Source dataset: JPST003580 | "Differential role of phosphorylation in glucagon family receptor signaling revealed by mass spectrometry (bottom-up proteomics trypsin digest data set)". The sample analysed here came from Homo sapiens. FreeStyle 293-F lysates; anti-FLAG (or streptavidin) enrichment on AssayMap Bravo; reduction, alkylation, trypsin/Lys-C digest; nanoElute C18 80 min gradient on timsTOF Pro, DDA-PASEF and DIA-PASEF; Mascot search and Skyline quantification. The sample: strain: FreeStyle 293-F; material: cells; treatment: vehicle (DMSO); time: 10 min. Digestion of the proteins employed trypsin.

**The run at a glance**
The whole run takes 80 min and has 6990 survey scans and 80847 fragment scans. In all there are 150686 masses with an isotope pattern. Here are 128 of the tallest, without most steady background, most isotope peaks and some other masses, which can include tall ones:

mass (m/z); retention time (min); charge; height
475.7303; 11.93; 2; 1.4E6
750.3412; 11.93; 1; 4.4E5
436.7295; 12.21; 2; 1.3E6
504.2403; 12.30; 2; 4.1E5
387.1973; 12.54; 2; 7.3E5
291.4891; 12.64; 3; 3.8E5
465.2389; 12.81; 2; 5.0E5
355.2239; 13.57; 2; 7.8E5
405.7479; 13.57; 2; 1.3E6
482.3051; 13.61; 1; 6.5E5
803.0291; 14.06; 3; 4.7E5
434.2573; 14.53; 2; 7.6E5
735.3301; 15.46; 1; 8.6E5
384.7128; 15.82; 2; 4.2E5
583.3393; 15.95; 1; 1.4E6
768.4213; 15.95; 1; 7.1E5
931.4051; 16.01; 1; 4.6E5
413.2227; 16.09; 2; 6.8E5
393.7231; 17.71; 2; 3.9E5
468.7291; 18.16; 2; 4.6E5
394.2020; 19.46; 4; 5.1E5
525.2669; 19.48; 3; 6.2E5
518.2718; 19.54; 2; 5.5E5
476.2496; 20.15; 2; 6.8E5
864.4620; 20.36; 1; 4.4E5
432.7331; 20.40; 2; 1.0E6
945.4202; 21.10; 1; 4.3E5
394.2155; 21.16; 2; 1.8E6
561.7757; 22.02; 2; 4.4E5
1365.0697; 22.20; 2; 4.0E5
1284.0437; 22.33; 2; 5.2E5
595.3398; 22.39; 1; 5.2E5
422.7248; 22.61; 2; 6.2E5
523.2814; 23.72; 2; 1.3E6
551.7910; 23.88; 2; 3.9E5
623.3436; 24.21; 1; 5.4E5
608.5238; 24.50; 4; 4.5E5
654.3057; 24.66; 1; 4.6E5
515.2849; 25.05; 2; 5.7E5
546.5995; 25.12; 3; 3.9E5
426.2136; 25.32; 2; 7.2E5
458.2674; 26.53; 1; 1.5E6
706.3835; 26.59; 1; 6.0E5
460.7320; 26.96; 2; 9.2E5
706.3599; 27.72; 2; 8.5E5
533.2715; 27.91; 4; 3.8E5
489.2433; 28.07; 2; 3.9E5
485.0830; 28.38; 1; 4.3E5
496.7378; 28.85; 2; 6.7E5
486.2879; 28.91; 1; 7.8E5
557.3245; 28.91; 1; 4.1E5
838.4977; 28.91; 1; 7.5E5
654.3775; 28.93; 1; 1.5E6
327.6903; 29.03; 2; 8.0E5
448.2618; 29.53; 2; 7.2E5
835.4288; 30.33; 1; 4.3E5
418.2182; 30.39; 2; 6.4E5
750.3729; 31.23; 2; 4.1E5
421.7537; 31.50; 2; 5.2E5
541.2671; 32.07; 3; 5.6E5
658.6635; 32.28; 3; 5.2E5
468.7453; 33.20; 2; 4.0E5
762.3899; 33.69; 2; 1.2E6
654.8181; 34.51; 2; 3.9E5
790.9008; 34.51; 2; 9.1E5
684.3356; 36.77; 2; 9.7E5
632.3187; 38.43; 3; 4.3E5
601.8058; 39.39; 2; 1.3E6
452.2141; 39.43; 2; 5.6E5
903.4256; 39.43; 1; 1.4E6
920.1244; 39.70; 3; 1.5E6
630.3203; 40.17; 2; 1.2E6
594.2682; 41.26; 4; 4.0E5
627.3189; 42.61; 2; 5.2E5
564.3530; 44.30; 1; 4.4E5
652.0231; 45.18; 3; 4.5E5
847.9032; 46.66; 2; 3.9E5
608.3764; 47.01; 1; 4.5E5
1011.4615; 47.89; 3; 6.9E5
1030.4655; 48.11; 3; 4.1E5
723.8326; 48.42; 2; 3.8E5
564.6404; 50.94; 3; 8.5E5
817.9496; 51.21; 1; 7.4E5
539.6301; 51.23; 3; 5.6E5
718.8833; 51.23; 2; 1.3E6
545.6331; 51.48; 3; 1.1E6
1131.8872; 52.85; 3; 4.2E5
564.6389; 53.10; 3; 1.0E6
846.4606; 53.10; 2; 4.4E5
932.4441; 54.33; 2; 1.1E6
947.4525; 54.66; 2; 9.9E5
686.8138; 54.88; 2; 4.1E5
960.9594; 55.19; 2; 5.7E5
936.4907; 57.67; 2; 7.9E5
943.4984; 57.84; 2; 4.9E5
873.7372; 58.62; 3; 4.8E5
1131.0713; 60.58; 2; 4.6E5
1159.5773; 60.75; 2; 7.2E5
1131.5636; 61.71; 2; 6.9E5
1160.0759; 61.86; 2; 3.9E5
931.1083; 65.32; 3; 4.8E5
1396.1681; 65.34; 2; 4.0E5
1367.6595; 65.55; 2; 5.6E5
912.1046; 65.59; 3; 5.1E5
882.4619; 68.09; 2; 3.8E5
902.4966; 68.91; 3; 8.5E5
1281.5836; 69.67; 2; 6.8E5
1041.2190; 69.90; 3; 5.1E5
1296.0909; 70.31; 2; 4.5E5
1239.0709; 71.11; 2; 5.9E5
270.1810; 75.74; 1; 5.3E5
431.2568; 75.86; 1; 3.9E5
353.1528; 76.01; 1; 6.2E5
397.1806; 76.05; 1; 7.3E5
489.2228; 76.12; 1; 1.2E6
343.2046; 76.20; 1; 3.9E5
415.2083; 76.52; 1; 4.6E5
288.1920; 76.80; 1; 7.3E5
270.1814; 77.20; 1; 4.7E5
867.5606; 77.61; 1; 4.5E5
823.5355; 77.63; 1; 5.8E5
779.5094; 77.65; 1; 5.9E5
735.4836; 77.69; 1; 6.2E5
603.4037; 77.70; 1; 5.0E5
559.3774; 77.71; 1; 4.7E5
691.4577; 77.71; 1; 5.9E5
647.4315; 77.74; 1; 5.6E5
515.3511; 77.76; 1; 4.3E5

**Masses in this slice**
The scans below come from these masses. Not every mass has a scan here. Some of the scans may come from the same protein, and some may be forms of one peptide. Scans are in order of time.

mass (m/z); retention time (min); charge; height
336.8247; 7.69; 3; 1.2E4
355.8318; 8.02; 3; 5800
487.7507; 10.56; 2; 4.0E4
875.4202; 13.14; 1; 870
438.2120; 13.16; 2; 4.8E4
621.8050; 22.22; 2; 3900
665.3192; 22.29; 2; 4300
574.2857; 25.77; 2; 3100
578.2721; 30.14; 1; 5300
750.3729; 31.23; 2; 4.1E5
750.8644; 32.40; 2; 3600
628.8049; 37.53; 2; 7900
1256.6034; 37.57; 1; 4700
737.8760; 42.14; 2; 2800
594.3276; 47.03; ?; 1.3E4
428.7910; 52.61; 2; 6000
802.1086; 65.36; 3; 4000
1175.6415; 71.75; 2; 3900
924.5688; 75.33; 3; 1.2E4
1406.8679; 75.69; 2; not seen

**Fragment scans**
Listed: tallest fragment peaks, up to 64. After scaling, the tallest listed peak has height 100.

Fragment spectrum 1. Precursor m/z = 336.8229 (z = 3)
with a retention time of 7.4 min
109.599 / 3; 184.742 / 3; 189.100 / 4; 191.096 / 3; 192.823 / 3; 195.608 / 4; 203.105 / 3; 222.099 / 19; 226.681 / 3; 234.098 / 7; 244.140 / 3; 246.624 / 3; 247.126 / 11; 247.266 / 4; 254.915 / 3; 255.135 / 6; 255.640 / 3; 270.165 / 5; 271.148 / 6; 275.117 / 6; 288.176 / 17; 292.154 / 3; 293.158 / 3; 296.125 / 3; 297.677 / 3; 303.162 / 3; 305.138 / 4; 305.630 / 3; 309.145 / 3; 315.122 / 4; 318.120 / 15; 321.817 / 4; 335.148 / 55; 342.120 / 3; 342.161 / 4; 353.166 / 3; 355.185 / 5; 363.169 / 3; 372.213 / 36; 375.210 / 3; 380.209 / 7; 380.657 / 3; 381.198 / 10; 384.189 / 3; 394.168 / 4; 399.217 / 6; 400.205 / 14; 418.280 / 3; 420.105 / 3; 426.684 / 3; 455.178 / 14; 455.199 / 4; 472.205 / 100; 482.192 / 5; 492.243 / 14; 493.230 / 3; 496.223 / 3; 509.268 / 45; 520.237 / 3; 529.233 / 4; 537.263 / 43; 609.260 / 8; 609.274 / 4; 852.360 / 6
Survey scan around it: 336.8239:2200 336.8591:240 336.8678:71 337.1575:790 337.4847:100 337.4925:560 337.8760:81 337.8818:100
Fragment assignments:
335.15: y2 +C(cam)R
472.21: y3 +H
609.26: y4 +H
305.14: y4(2+)
852.36: y6 +GW
426.68: y6(2+)
400.21: b3 +RGW
537.26: b4 +H
318.12: y2-NH3
455.18: y3-NH3
520.24: b4-NH3
372.21: a3
509.27: a4
Top candidate: RGWHHC(cam)R, probability 0.98

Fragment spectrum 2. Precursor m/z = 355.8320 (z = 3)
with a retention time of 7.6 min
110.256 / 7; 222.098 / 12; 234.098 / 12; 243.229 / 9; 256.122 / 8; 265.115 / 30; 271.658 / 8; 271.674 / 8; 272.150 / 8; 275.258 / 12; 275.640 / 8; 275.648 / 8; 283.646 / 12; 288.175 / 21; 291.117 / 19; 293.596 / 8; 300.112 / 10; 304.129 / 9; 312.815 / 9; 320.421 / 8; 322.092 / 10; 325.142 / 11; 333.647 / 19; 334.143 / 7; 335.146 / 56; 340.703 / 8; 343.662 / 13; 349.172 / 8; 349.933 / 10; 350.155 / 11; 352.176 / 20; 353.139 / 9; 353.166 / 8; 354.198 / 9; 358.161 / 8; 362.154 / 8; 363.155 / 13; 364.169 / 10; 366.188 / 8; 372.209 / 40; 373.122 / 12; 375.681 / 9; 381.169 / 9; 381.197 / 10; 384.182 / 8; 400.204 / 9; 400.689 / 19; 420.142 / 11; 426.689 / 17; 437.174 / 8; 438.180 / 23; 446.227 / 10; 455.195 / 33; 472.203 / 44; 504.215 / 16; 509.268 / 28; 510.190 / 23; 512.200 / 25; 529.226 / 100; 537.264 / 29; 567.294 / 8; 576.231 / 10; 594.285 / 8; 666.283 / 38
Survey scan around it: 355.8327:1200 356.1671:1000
Against scan 1, the neutral mass is about 57.03 Da heavier. The peaks in common include that scan's b3, b4 and y2. Shifted by that mass, divided by the ion's charge: that scan's y3 to 529.23, y4 to 666.28, y4(2+) to 333.65, y6(2+) to 455.20.
Fragment assignments:
335.15: y2 +C(cam)R
529.23: y3 +H(cam)
265.12: y3(2+)
666.28: y4 +H
333.65: y4(2+)
426.69: y5(2+) +W
455.20: y6(2+) +G
400.20: b3 +RGW
537.26: b4 +H
512.20: y3-NH3
372.21: a3
509.27: a4
350.16: p-NH3(3+)
Top candidate: RGWHH(cam)C(cam)R, probability 0.75

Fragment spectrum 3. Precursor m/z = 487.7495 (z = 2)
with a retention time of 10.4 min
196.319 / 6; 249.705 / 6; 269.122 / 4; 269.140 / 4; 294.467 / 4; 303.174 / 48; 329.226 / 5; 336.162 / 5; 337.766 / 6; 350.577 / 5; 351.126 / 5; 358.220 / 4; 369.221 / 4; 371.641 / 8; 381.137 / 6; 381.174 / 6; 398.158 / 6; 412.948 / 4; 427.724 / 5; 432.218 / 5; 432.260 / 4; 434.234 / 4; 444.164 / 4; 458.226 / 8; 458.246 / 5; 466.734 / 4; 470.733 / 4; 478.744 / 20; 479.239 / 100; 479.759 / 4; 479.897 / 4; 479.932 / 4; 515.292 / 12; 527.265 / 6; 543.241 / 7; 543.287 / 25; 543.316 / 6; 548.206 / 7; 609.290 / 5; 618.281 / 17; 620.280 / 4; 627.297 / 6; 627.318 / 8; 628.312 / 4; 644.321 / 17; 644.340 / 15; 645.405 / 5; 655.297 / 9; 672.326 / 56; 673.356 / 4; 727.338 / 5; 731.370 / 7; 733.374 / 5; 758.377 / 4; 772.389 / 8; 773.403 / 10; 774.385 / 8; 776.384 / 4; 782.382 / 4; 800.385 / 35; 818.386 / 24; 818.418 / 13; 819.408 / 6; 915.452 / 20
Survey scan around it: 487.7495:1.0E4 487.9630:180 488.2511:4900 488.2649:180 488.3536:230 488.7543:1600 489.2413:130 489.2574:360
Fragment assignments:
303.17: y2 +QR
432.22: y3 +E
618.28: y5 +GE
731.37: y6 +L
818.39: y7 +S
543.29: b5
672.33: b6 +E
800.39: b7 +Q
655.30: b6-NH3
782.38: b7-H2O
329.23: a3
515.29: a5
772.39: a7
478.74: p-H2O(2+)
479.24: p-NH3(2+)
Top candidate: RSLGEEQR, probability 0.99

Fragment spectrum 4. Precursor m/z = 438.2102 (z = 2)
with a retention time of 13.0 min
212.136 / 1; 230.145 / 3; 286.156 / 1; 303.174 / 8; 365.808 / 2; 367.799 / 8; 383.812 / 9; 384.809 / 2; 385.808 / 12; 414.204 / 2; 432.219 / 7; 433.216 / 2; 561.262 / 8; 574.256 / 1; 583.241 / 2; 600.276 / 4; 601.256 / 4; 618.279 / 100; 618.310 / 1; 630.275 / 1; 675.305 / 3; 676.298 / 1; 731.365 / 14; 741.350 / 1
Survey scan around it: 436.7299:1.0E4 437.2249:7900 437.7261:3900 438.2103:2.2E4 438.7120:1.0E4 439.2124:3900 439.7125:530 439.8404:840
Against scan 3, the neutral mass is about 99.08 Da lighter. Shared peaks include that scan's y2, y3, y5 and y6.
Fragment assignments:
303.17: y2 +QR
432.22: y3 +E
561.26: y4 +E
618.28: y5 +G
731.37: y6 +L
414.20: y3-H2O
600.28: y5-H2O
601.26: y5-NH3
Top candidate: (cam)-SLGEEQR, probability 0.85

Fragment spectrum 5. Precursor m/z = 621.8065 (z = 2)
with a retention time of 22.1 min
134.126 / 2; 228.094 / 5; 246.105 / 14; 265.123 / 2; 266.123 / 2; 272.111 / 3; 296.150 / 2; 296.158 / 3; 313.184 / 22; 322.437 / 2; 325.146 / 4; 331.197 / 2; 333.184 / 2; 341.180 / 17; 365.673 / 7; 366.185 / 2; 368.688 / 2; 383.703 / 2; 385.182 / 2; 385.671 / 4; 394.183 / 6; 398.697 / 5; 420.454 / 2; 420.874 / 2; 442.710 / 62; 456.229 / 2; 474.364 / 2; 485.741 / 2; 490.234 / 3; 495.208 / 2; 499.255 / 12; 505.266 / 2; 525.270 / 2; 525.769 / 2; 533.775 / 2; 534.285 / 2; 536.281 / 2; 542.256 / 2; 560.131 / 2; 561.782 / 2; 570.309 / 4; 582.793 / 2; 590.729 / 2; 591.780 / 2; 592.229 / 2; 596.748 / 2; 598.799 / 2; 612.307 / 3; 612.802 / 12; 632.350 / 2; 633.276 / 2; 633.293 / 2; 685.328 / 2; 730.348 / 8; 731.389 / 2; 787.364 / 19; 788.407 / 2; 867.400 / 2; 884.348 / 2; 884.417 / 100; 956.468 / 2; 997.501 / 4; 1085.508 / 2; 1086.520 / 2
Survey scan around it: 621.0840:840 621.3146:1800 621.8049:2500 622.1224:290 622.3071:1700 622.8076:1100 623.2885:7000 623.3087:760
Fragment assignments:
333.18: y3 +ASR
633.29: y6 +GNE
730.35: y7 +P
365.67: y7(2+)
787.36: y8 +G
394.18: y8(2+)
884.42: y9 +P
442.71: y9(2+)
997.50: y10 +L
499.26: y10(2+)
246.11: b3 +SGT
385.18: y8-H2O(2+)
385.67: y8-NH3(2+)
867.40: y9-NH3
228.09: b3-H2O
341.18: b4-H2O
612.80: p-H2O(2+)
Top candidate: SGTLPGPGNEASR, probability 0.99

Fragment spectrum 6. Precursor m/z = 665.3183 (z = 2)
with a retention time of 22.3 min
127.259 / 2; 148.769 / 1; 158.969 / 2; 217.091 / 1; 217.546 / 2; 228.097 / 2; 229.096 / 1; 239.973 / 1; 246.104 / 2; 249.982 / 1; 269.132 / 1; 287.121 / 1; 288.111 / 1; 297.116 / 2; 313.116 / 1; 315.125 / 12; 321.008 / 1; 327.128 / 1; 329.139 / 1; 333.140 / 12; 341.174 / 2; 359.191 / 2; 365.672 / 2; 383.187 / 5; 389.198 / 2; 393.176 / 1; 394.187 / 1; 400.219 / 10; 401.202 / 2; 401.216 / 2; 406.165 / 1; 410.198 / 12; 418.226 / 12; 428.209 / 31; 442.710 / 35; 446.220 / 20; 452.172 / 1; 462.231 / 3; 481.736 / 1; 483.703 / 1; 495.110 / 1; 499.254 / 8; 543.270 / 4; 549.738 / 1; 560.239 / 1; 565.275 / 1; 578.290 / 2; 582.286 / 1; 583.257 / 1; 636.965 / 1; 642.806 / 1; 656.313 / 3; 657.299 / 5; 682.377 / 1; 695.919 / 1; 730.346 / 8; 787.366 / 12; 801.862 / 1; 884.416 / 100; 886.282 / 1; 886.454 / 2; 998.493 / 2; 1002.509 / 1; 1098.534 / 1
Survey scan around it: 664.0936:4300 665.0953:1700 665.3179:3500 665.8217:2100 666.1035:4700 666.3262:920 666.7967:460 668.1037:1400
Against scan 5, the neutral mass is about 87.02 Da heavier. Recurring here: that scan's y7, y7(2+), y8, y8(2+), y9, y9(2+) and y10(2+).
Fragment assignments:
462.23: y4
730.35: y7 +PGN
365.67: y7(2+)
787.37: y8 +G
394.19: y8(2+)
884.42: y9 +P
442.71: y9(2+)
499.25: y10(2+) +L
1098.53: y11 +T
578.29: y12(2+) +G
333.14: b4
446.22: b5 +L
543.27: b6 +P
315.13: b4-H2O
428.21: b5-H2O
582.29: b7-H2O
418.23: a5
656.31: p-H2O(2+)
359.19: int SGTL
Top candidate: SSGTLPGPGNEASR, probability 0.99

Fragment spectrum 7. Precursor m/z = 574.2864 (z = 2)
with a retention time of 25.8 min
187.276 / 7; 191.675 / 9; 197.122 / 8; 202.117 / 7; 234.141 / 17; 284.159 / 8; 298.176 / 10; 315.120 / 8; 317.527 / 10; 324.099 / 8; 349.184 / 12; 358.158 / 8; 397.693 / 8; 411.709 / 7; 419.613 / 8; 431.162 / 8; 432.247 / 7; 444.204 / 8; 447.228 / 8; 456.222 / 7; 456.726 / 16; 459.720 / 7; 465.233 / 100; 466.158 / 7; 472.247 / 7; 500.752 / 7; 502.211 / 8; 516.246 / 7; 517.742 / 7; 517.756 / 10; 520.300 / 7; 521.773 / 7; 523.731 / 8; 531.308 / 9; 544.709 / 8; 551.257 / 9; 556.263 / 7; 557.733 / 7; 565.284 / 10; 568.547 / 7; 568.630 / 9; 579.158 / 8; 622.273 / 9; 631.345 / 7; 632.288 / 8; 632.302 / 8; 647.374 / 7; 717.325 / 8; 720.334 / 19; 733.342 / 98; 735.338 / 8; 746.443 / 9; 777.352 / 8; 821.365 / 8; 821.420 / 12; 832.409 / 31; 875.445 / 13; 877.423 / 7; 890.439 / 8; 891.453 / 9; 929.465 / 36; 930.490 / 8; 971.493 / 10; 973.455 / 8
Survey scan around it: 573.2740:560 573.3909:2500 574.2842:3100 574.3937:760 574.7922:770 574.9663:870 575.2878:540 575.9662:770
Fragment assignments:
733.34: y6
832.41: y7 +V
929.47: y8 +P
465.23: y8(2+)
500.75: y9(2+) +A
973.46: b9
456.73: y8-NH3(2+)
565.28: p-H2O(2+)
298.18: int PVT
Top candidate: FAPVTEEQAR, probability 0.99

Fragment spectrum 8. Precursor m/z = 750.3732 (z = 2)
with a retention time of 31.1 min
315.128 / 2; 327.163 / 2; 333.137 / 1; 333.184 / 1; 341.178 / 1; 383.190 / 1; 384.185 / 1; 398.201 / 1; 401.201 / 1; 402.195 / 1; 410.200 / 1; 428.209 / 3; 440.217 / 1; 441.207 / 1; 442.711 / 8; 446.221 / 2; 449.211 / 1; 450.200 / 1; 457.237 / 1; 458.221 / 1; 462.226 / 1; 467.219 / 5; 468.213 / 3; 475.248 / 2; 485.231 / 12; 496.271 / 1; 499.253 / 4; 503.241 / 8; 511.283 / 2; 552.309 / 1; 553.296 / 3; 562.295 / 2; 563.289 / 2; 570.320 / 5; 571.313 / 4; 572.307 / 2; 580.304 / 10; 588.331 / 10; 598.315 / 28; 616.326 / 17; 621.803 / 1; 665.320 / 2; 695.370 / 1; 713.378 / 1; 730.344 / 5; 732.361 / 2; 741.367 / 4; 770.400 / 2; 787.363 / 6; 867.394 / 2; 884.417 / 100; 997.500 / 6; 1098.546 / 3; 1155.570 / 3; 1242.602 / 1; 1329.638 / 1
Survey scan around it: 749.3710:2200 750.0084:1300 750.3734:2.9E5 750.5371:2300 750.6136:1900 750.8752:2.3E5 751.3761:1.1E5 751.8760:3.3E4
Relative to scan 6, the neutral mass is about 170.11 Da heavier. The peaks in common include that scan's y4, y7, y8, y9, y9(2+), y10(2+) and y11. Moved by the same mass: that scan's b4 to 503.24 (b6 here), b5 to 616.33 (b7 here), b6 to 713.38 (b8 here).
Fragment assignments:
333.18: y3 +ASR
462.23: y4 +E
730.34: y7 +PGN
787.36: y8 +G
884.42: y9 +P
442.71: y9(2+)
997.50: y10 +L
499.25: y10(2+)
1098.55: y11 +T
1155.57: y12 +G
1242.60: y13 +S
621.80: y13(2+)
1329.64: y14 +S
665.32: y14(2+)
402.20: b5
503.24: b6 +T
616.33: b7 +L
713.38: b8 +P
770.40: b9 +G
867.39: y9-NH3
327.16: b4-H2O
384.19: b5-H2O
485.23: b6-H2O
598.32: b7-H2O
695.37: b8-H2O
475.25: a6
588.33: a7
741.37: p-H2O(2+)
315.13: int NEA
333.14: int SSGT
Top candidate: GLSSGTLPGPGNEASR, probability 0.99

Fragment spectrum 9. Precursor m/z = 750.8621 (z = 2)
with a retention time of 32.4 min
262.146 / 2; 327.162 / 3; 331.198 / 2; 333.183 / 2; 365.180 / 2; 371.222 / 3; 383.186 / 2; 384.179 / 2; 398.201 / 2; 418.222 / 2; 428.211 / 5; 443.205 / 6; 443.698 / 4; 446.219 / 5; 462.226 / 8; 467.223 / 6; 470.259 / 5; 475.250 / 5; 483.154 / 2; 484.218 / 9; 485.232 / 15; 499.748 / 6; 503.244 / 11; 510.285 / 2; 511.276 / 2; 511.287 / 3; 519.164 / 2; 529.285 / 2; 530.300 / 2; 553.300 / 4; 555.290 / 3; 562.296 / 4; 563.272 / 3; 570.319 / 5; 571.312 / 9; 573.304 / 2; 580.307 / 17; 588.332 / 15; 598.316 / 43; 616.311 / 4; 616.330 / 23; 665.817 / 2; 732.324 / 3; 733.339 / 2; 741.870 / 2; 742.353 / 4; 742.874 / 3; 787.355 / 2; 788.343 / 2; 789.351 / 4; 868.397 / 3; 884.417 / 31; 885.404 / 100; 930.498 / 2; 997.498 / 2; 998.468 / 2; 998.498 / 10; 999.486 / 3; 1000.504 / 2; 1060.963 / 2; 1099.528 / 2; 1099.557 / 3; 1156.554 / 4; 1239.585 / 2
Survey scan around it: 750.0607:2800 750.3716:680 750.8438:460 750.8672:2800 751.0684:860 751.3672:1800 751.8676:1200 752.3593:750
Against scan 8, the neutral mass is about 0.98 Da heavier. Recurring here: scan 8's b6, b7, y3 and y4. Shifted by that mass, divided by the ion's charge: that scan's y8 to 788.34, y9 to 885.40, y9(2+) to 443.21, y10 to 998.50, y10(2+) to 499.75.
Fragment assignments:
262.15: y2 +SR
333.18: y3 +A
462.23: y4 +E
788.34: y8
885.40: y9 +P
443.21: y9(2+)
998.50: y10 +L
499.75: y10(2+)
1099.53: y11 +T
1156.55: y12 +G
665.82: y14(2+) +SS
503.24: b6
616.33: b7 +L
1239.59: b14
327.16: b4-H2O
485.23: b6-H2O
598.32: b7-H2O
475.25: a6
588.33: a7
741.87: p-H2O(2+)
742.35: p-NH3(2+)
Top candidate: GLSSGTLPGPGN(deam)EASR, probability 0.95

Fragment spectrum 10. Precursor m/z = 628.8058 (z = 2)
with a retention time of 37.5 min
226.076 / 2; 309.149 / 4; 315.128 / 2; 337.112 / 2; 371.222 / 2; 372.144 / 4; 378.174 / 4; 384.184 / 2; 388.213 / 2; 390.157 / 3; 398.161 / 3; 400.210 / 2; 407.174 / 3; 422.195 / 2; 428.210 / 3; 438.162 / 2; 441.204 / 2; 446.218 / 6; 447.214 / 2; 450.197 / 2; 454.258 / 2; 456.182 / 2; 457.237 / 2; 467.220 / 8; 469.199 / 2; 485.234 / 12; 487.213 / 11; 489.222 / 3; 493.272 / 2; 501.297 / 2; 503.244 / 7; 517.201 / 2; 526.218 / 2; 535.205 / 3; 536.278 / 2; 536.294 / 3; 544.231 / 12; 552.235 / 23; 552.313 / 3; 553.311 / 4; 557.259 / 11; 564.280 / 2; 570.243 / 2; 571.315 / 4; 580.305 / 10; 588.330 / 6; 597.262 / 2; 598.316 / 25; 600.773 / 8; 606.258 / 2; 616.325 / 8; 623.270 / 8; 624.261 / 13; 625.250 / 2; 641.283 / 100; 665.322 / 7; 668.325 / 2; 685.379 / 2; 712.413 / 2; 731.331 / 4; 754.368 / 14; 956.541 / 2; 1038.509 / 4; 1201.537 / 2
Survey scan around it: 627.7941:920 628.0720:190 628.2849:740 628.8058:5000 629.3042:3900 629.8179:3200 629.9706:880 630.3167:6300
Against scan 8, this peptide measures about 243.13 Da lighter. The peaks in common include that scan's b6 and b7. Shifted by that mass: that scan's y7 to 487.21 (y5 here), y8 to 544.23 (y6 here), y9 to 641.28 (y7 here), y10 to 754.37 (y8 here).
Fragment assignments:
390.16: y4
487.21: y5 +P
544.23: y6 +G
641.28: y7 +P
754.37: y8 +L
503.24: b6
616.33: b7 +L
1038.51: b12
315.13: y3-H2O
372.14: y4-H2O
469.20: y5-H2O
526.22: y6-H2O
623.27: y7-H2O
624.26: y7-NH3
384.18: b5-H2O
485.23: b6-H2O
598.32: b7-H2O
588.33: a7
398.16: int PGNE
552.24: int PGPGNE
Top candidate: GLSSGTLPGPGNEA, probability 0.90

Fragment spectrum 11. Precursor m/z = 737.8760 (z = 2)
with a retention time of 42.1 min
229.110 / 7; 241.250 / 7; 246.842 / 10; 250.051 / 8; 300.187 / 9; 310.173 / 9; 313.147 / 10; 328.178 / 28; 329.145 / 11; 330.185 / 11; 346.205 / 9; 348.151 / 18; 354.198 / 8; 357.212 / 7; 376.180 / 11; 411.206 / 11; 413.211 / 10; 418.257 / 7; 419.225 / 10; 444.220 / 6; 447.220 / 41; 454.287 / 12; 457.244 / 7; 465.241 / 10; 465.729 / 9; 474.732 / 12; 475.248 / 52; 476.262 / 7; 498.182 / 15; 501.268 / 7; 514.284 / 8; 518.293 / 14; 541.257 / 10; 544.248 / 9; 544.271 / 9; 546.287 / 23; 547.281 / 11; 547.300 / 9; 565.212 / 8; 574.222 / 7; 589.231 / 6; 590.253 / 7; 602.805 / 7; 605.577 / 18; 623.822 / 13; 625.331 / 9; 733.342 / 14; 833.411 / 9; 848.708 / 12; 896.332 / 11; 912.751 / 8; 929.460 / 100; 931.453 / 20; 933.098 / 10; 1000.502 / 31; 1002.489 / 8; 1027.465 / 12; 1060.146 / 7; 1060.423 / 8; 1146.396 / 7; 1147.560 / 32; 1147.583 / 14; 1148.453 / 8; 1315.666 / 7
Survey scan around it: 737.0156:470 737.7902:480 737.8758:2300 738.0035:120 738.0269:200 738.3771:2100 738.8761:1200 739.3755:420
Against scan 7, the neutral mass is about 327.18 Da heavier. Recurring here: that scan's y6, y8 and y8(2+).
Fragment assignments:
733.34: y6
929.46: y8 +PV
465.24: y8(2+)
1000.50: y9 +A
1147.58: y10 +F
623.82: y11(2+) +V
475.25: b4
546.29: b5 +A
310.17: b3-H2O
457.24: b4-H2O
625.33: b6-H2O
300.19: a3
518.29: a5
329.15: int EQA
Top candidate: EVVFAPVTEEQAR, probability 0.90

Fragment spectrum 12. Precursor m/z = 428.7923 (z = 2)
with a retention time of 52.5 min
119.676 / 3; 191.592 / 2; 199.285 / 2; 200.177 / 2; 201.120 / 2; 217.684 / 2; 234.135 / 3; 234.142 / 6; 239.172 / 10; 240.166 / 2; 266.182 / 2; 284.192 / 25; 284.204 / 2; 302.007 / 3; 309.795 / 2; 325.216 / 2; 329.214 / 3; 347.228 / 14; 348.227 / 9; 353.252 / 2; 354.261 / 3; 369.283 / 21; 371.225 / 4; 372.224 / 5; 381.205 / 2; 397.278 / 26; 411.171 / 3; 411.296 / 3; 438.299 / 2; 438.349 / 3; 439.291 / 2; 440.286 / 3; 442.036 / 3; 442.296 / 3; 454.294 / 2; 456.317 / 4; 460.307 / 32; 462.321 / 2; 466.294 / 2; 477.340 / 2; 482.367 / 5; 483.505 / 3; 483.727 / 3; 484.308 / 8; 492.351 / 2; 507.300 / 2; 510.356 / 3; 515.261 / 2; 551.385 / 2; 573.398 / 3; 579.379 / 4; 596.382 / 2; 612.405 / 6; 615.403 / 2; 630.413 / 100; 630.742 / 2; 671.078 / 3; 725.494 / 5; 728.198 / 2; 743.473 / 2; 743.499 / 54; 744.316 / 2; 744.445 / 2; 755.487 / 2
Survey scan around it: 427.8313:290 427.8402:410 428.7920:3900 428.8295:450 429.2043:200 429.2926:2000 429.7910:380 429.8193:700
Fragment assignments:
234.14: y2 +SK
347.23: y3 +L
460.31: y4 +L
573.40: y5 +I
630.41: y6 +G
743.50: y7 +L
284.19: b3 +ILG
397.28: b4 +I
510.36: b5 +L
329.21: y3-H2O
442.30: y4-H2O
612.41: y6-H2O
725.49: y7-H2O
266.18: b3-H2O
492.35: b5-H2O
369.28: a4
482.37: a5
201.12: int LS
Top candidate: ILGILLSK, probability 0.99

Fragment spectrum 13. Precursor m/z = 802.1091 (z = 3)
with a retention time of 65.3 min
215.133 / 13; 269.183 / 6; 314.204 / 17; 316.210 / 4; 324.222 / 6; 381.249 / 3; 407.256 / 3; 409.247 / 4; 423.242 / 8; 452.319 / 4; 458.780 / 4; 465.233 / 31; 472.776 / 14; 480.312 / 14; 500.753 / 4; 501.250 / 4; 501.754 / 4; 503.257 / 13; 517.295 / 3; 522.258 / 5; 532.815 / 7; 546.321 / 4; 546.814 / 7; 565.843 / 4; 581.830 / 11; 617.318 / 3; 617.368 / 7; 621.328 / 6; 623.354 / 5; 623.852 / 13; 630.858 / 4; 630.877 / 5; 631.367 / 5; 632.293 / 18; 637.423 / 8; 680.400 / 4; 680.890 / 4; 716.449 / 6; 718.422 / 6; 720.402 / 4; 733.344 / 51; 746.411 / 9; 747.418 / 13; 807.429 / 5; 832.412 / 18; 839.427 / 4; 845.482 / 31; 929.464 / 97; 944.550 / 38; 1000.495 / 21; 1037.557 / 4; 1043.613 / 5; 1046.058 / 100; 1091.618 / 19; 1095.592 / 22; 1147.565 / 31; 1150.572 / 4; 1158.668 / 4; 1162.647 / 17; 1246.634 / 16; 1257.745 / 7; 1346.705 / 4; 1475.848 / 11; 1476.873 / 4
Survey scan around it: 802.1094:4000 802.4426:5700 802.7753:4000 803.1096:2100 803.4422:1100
Against scan 11, the neutral mass is about 929.57 Da heavier. The peaks in common include scan 11's y6, y8, y8(2+), y9 and y10. Moved by the same mass: scan 11's b5 to 1475.85 (b14 here).
Fragment assignments:
503.26: y4
632.29: y5 +E
733.34: y6 +T
832.41: y7 +V
929.46: y8 +P
465.23: y8(2+)
1000.50: y9 +A
500.75: y9(2+)
1147.57: y10 +F
1246.63: y11 +V
1046.06: y19(2+)
1095.59: y20(2+) +V
215.13: b2 +TL
314.20: b3 +V
637.42: b6 +PLL
1158.67: b11
1257.75: b12 +V
1475.85: b14 +FA
1037.56: y19-NH3(2+)
381.25: int PLLG
480.31: int PLLGV
617.37: int PLLGVH
501.25: y9(2+) 13C
501.75: y9(2+) 13C2
Top candidate: TLVPLLGVHEVVFAPVTEEQAR, probability 0.99

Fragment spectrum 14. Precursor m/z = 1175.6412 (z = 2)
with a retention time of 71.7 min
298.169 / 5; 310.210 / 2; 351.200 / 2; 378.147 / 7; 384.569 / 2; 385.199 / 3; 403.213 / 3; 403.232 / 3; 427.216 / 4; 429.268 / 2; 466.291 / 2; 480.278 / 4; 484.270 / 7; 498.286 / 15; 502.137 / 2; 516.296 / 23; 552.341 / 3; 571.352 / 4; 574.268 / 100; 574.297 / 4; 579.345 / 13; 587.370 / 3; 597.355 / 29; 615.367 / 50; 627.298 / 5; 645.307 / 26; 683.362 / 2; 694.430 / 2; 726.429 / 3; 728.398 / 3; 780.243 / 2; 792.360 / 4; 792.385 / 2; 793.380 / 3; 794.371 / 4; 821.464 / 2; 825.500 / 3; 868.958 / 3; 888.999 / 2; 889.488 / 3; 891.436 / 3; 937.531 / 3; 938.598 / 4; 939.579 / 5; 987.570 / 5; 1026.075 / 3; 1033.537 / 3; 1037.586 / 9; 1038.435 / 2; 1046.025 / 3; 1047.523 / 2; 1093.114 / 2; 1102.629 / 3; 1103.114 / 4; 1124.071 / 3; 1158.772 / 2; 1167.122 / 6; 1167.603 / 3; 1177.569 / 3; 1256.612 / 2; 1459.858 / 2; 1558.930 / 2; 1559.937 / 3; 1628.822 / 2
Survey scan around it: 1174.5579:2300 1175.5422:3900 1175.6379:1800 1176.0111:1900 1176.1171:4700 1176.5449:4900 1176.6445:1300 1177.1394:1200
Fragment assignments:
378.15: y3 +TEE
574.27: y5 +PV
645.31: y6 +A
792.39: y7 +F
891.44: y8 +V
1256.61: y11 +HEV
403.21: b4
516.30: b5 +L
615.37: b6 +V
825.50: b8 +PL
938.60: b9 +L
1459.86: b14
1558.93: b15 +V
889.00: b17(2+) +FA
937.53: b18(2+) +P
1037.59: b20(2+) +VT
627.30: y6-H2O
385.20: b4-H2O
498.29: b5-H2O
597.36: b6-H2O
1093.11: b21-H2O(2+)
587.37: a6
1167.12: p-NH3(2+)
310.21: int LVP
427.22: int PVTE
429.27: int TLTL
1559.94: b15 13C
Top candidate: STLTLVPLLGVHEVVFAPVTEE, probability 0.99

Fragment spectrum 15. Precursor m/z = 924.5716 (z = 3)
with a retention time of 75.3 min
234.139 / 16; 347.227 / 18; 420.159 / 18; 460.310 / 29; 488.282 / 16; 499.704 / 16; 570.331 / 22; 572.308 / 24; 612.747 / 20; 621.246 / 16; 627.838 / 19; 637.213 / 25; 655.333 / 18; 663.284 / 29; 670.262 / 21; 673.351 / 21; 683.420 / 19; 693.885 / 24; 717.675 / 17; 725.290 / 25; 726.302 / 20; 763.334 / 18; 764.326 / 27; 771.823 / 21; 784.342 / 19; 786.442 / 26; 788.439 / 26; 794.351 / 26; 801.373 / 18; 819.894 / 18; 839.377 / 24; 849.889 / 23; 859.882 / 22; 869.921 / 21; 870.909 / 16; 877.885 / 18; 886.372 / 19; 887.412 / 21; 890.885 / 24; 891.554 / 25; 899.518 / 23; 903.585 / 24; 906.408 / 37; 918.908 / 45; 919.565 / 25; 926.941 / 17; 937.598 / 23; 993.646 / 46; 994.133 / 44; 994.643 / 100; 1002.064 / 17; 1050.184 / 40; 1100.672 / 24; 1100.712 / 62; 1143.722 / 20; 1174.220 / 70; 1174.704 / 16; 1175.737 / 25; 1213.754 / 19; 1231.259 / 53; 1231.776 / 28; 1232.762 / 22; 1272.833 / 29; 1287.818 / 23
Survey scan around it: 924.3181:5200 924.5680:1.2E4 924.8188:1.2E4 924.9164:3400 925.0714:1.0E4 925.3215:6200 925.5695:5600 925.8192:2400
Against scan 12, the neutral mass is about 1915.12 Da heavier. The peaks in common include that scan's y2, y3 and y4.
Fragment assignments:
234.14: y2 +SK
347.23: y3 +L
460.31: y4 +L
1272.83: y11
993.65: y17(2+)
1050.18: y18(2+) +I
1100.71: y19(2+) +T
1174.22: y20(2+) +M(ox)
572.31: b5
673.35: b6 +T
786.44: b7 +I
899.52: b8 +L
655.33: b6-H2O
918.91: p-NH3(3+)
488.28: int LINF
Top candidate: TPILM(ox)TILINFLIFIRILGILLSK, probability 0.90

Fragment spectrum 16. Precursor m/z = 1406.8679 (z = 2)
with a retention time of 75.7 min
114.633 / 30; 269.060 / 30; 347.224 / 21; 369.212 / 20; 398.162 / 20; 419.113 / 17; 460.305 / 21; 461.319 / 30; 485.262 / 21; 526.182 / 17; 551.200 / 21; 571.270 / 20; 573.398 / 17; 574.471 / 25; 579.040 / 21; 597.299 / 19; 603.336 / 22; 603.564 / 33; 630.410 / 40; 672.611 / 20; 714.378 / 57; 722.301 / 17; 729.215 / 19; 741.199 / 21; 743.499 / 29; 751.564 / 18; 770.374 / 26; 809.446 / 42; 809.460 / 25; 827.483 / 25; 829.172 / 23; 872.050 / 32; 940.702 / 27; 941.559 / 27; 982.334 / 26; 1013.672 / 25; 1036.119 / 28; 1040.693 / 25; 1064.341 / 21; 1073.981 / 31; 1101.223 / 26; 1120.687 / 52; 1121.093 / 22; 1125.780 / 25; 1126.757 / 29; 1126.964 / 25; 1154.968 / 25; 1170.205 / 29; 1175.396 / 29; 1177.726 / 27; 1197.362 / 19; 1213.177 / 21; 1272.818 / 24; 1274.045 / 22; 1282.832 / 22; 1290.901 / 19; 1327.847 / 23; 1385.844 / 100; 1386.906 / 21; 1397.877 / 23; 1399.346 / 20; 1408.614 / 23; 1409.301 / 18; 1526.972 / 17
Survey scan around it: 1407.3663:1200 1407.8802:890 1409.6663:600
Fragment assignments:
347.22: y3 +LSK
460.31: y4 +L
573.40: y5 +I
630.41: y6 +G
743.50: y7 +L
1125.78: y10 +IRI
1272.82: y11 +F
1327.85: y23(2+)
369.21: b3 +(cam)-TPI
714.38: b6 +LMT
827.48: b7 +I
1120.69: b19(2+)
872.05: y15-NH3(2+)
809.46: b7-H2O
1397.88: p-H2O(2+)
Top candidate: (cam)-TPILMTILINFLIFIRILGILLSK, probability 0.40

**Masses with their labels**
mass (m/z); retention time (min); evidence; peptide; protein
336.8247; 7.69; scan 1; RGWHHC(cam)R; GIPR
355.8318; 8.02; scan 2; RGWHH(cam)C(cam)R (uncertain); GIPR, if the peptide is right
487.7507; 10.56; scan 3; RSLGEEQR; GIPR
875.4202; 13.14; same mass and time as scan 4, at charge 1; (cam)-SLGEEQR; GIPR (or a close relative)
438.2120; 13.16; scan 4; (cam)-SLGEEQR; GIPR (or a close relative)
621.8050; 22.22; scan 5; SGTLPGPGNEASR; GIPR
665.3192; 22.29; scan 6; SSGTLPGPGNEASR; GIPR
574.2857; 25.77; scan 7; FAPVTEEQAR; GIPR
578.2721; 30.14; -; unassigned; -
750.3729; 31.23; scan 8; GLSSGTLPGPGNEASR; GIPR
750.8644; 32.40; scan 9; GLSSGTLPGPGN(deam)EASR; GIPR
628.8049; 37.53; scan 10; GLSSGTLPGPGNEA; GIPR
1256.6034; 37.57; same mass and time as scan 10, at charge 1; GLSSGTLPGPGNEA; GIPR
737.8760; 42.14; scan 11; EVVFAPVTEEQAR; GIPR
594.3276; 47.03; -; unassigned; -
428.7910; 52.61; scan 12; ILGILLSK; GIPR
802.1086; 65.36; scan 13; TLVPLLGVHEVVFAPVTEEQAR; GIPR
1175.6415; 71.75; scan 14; STLTLVPLLGVHEVVFAPVTEE; GIPR
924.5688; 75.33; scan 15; TPILM(ox)TILINFLIFIRILGILLSK; GIPR
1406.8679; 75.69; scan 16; (cam)-TPILMTILINFLIFIRILGILLSK (only a guess); GIPR, if the peptide is right

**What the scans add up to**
- Scans 1, 3, 4, 5, 6, 7, 8, 9, 10, 11, 12, 13, 14 and 15: 13 peptides of Gastric inhibitory polypeptide receptor (GIPR, P48546). These scans cover residues 301-324, 342-366, 405-411, 414-421 and 445-460 of its 466 residues. 1 of the peptides could also come from a close relative. Scans 2 and 16 may belong here too.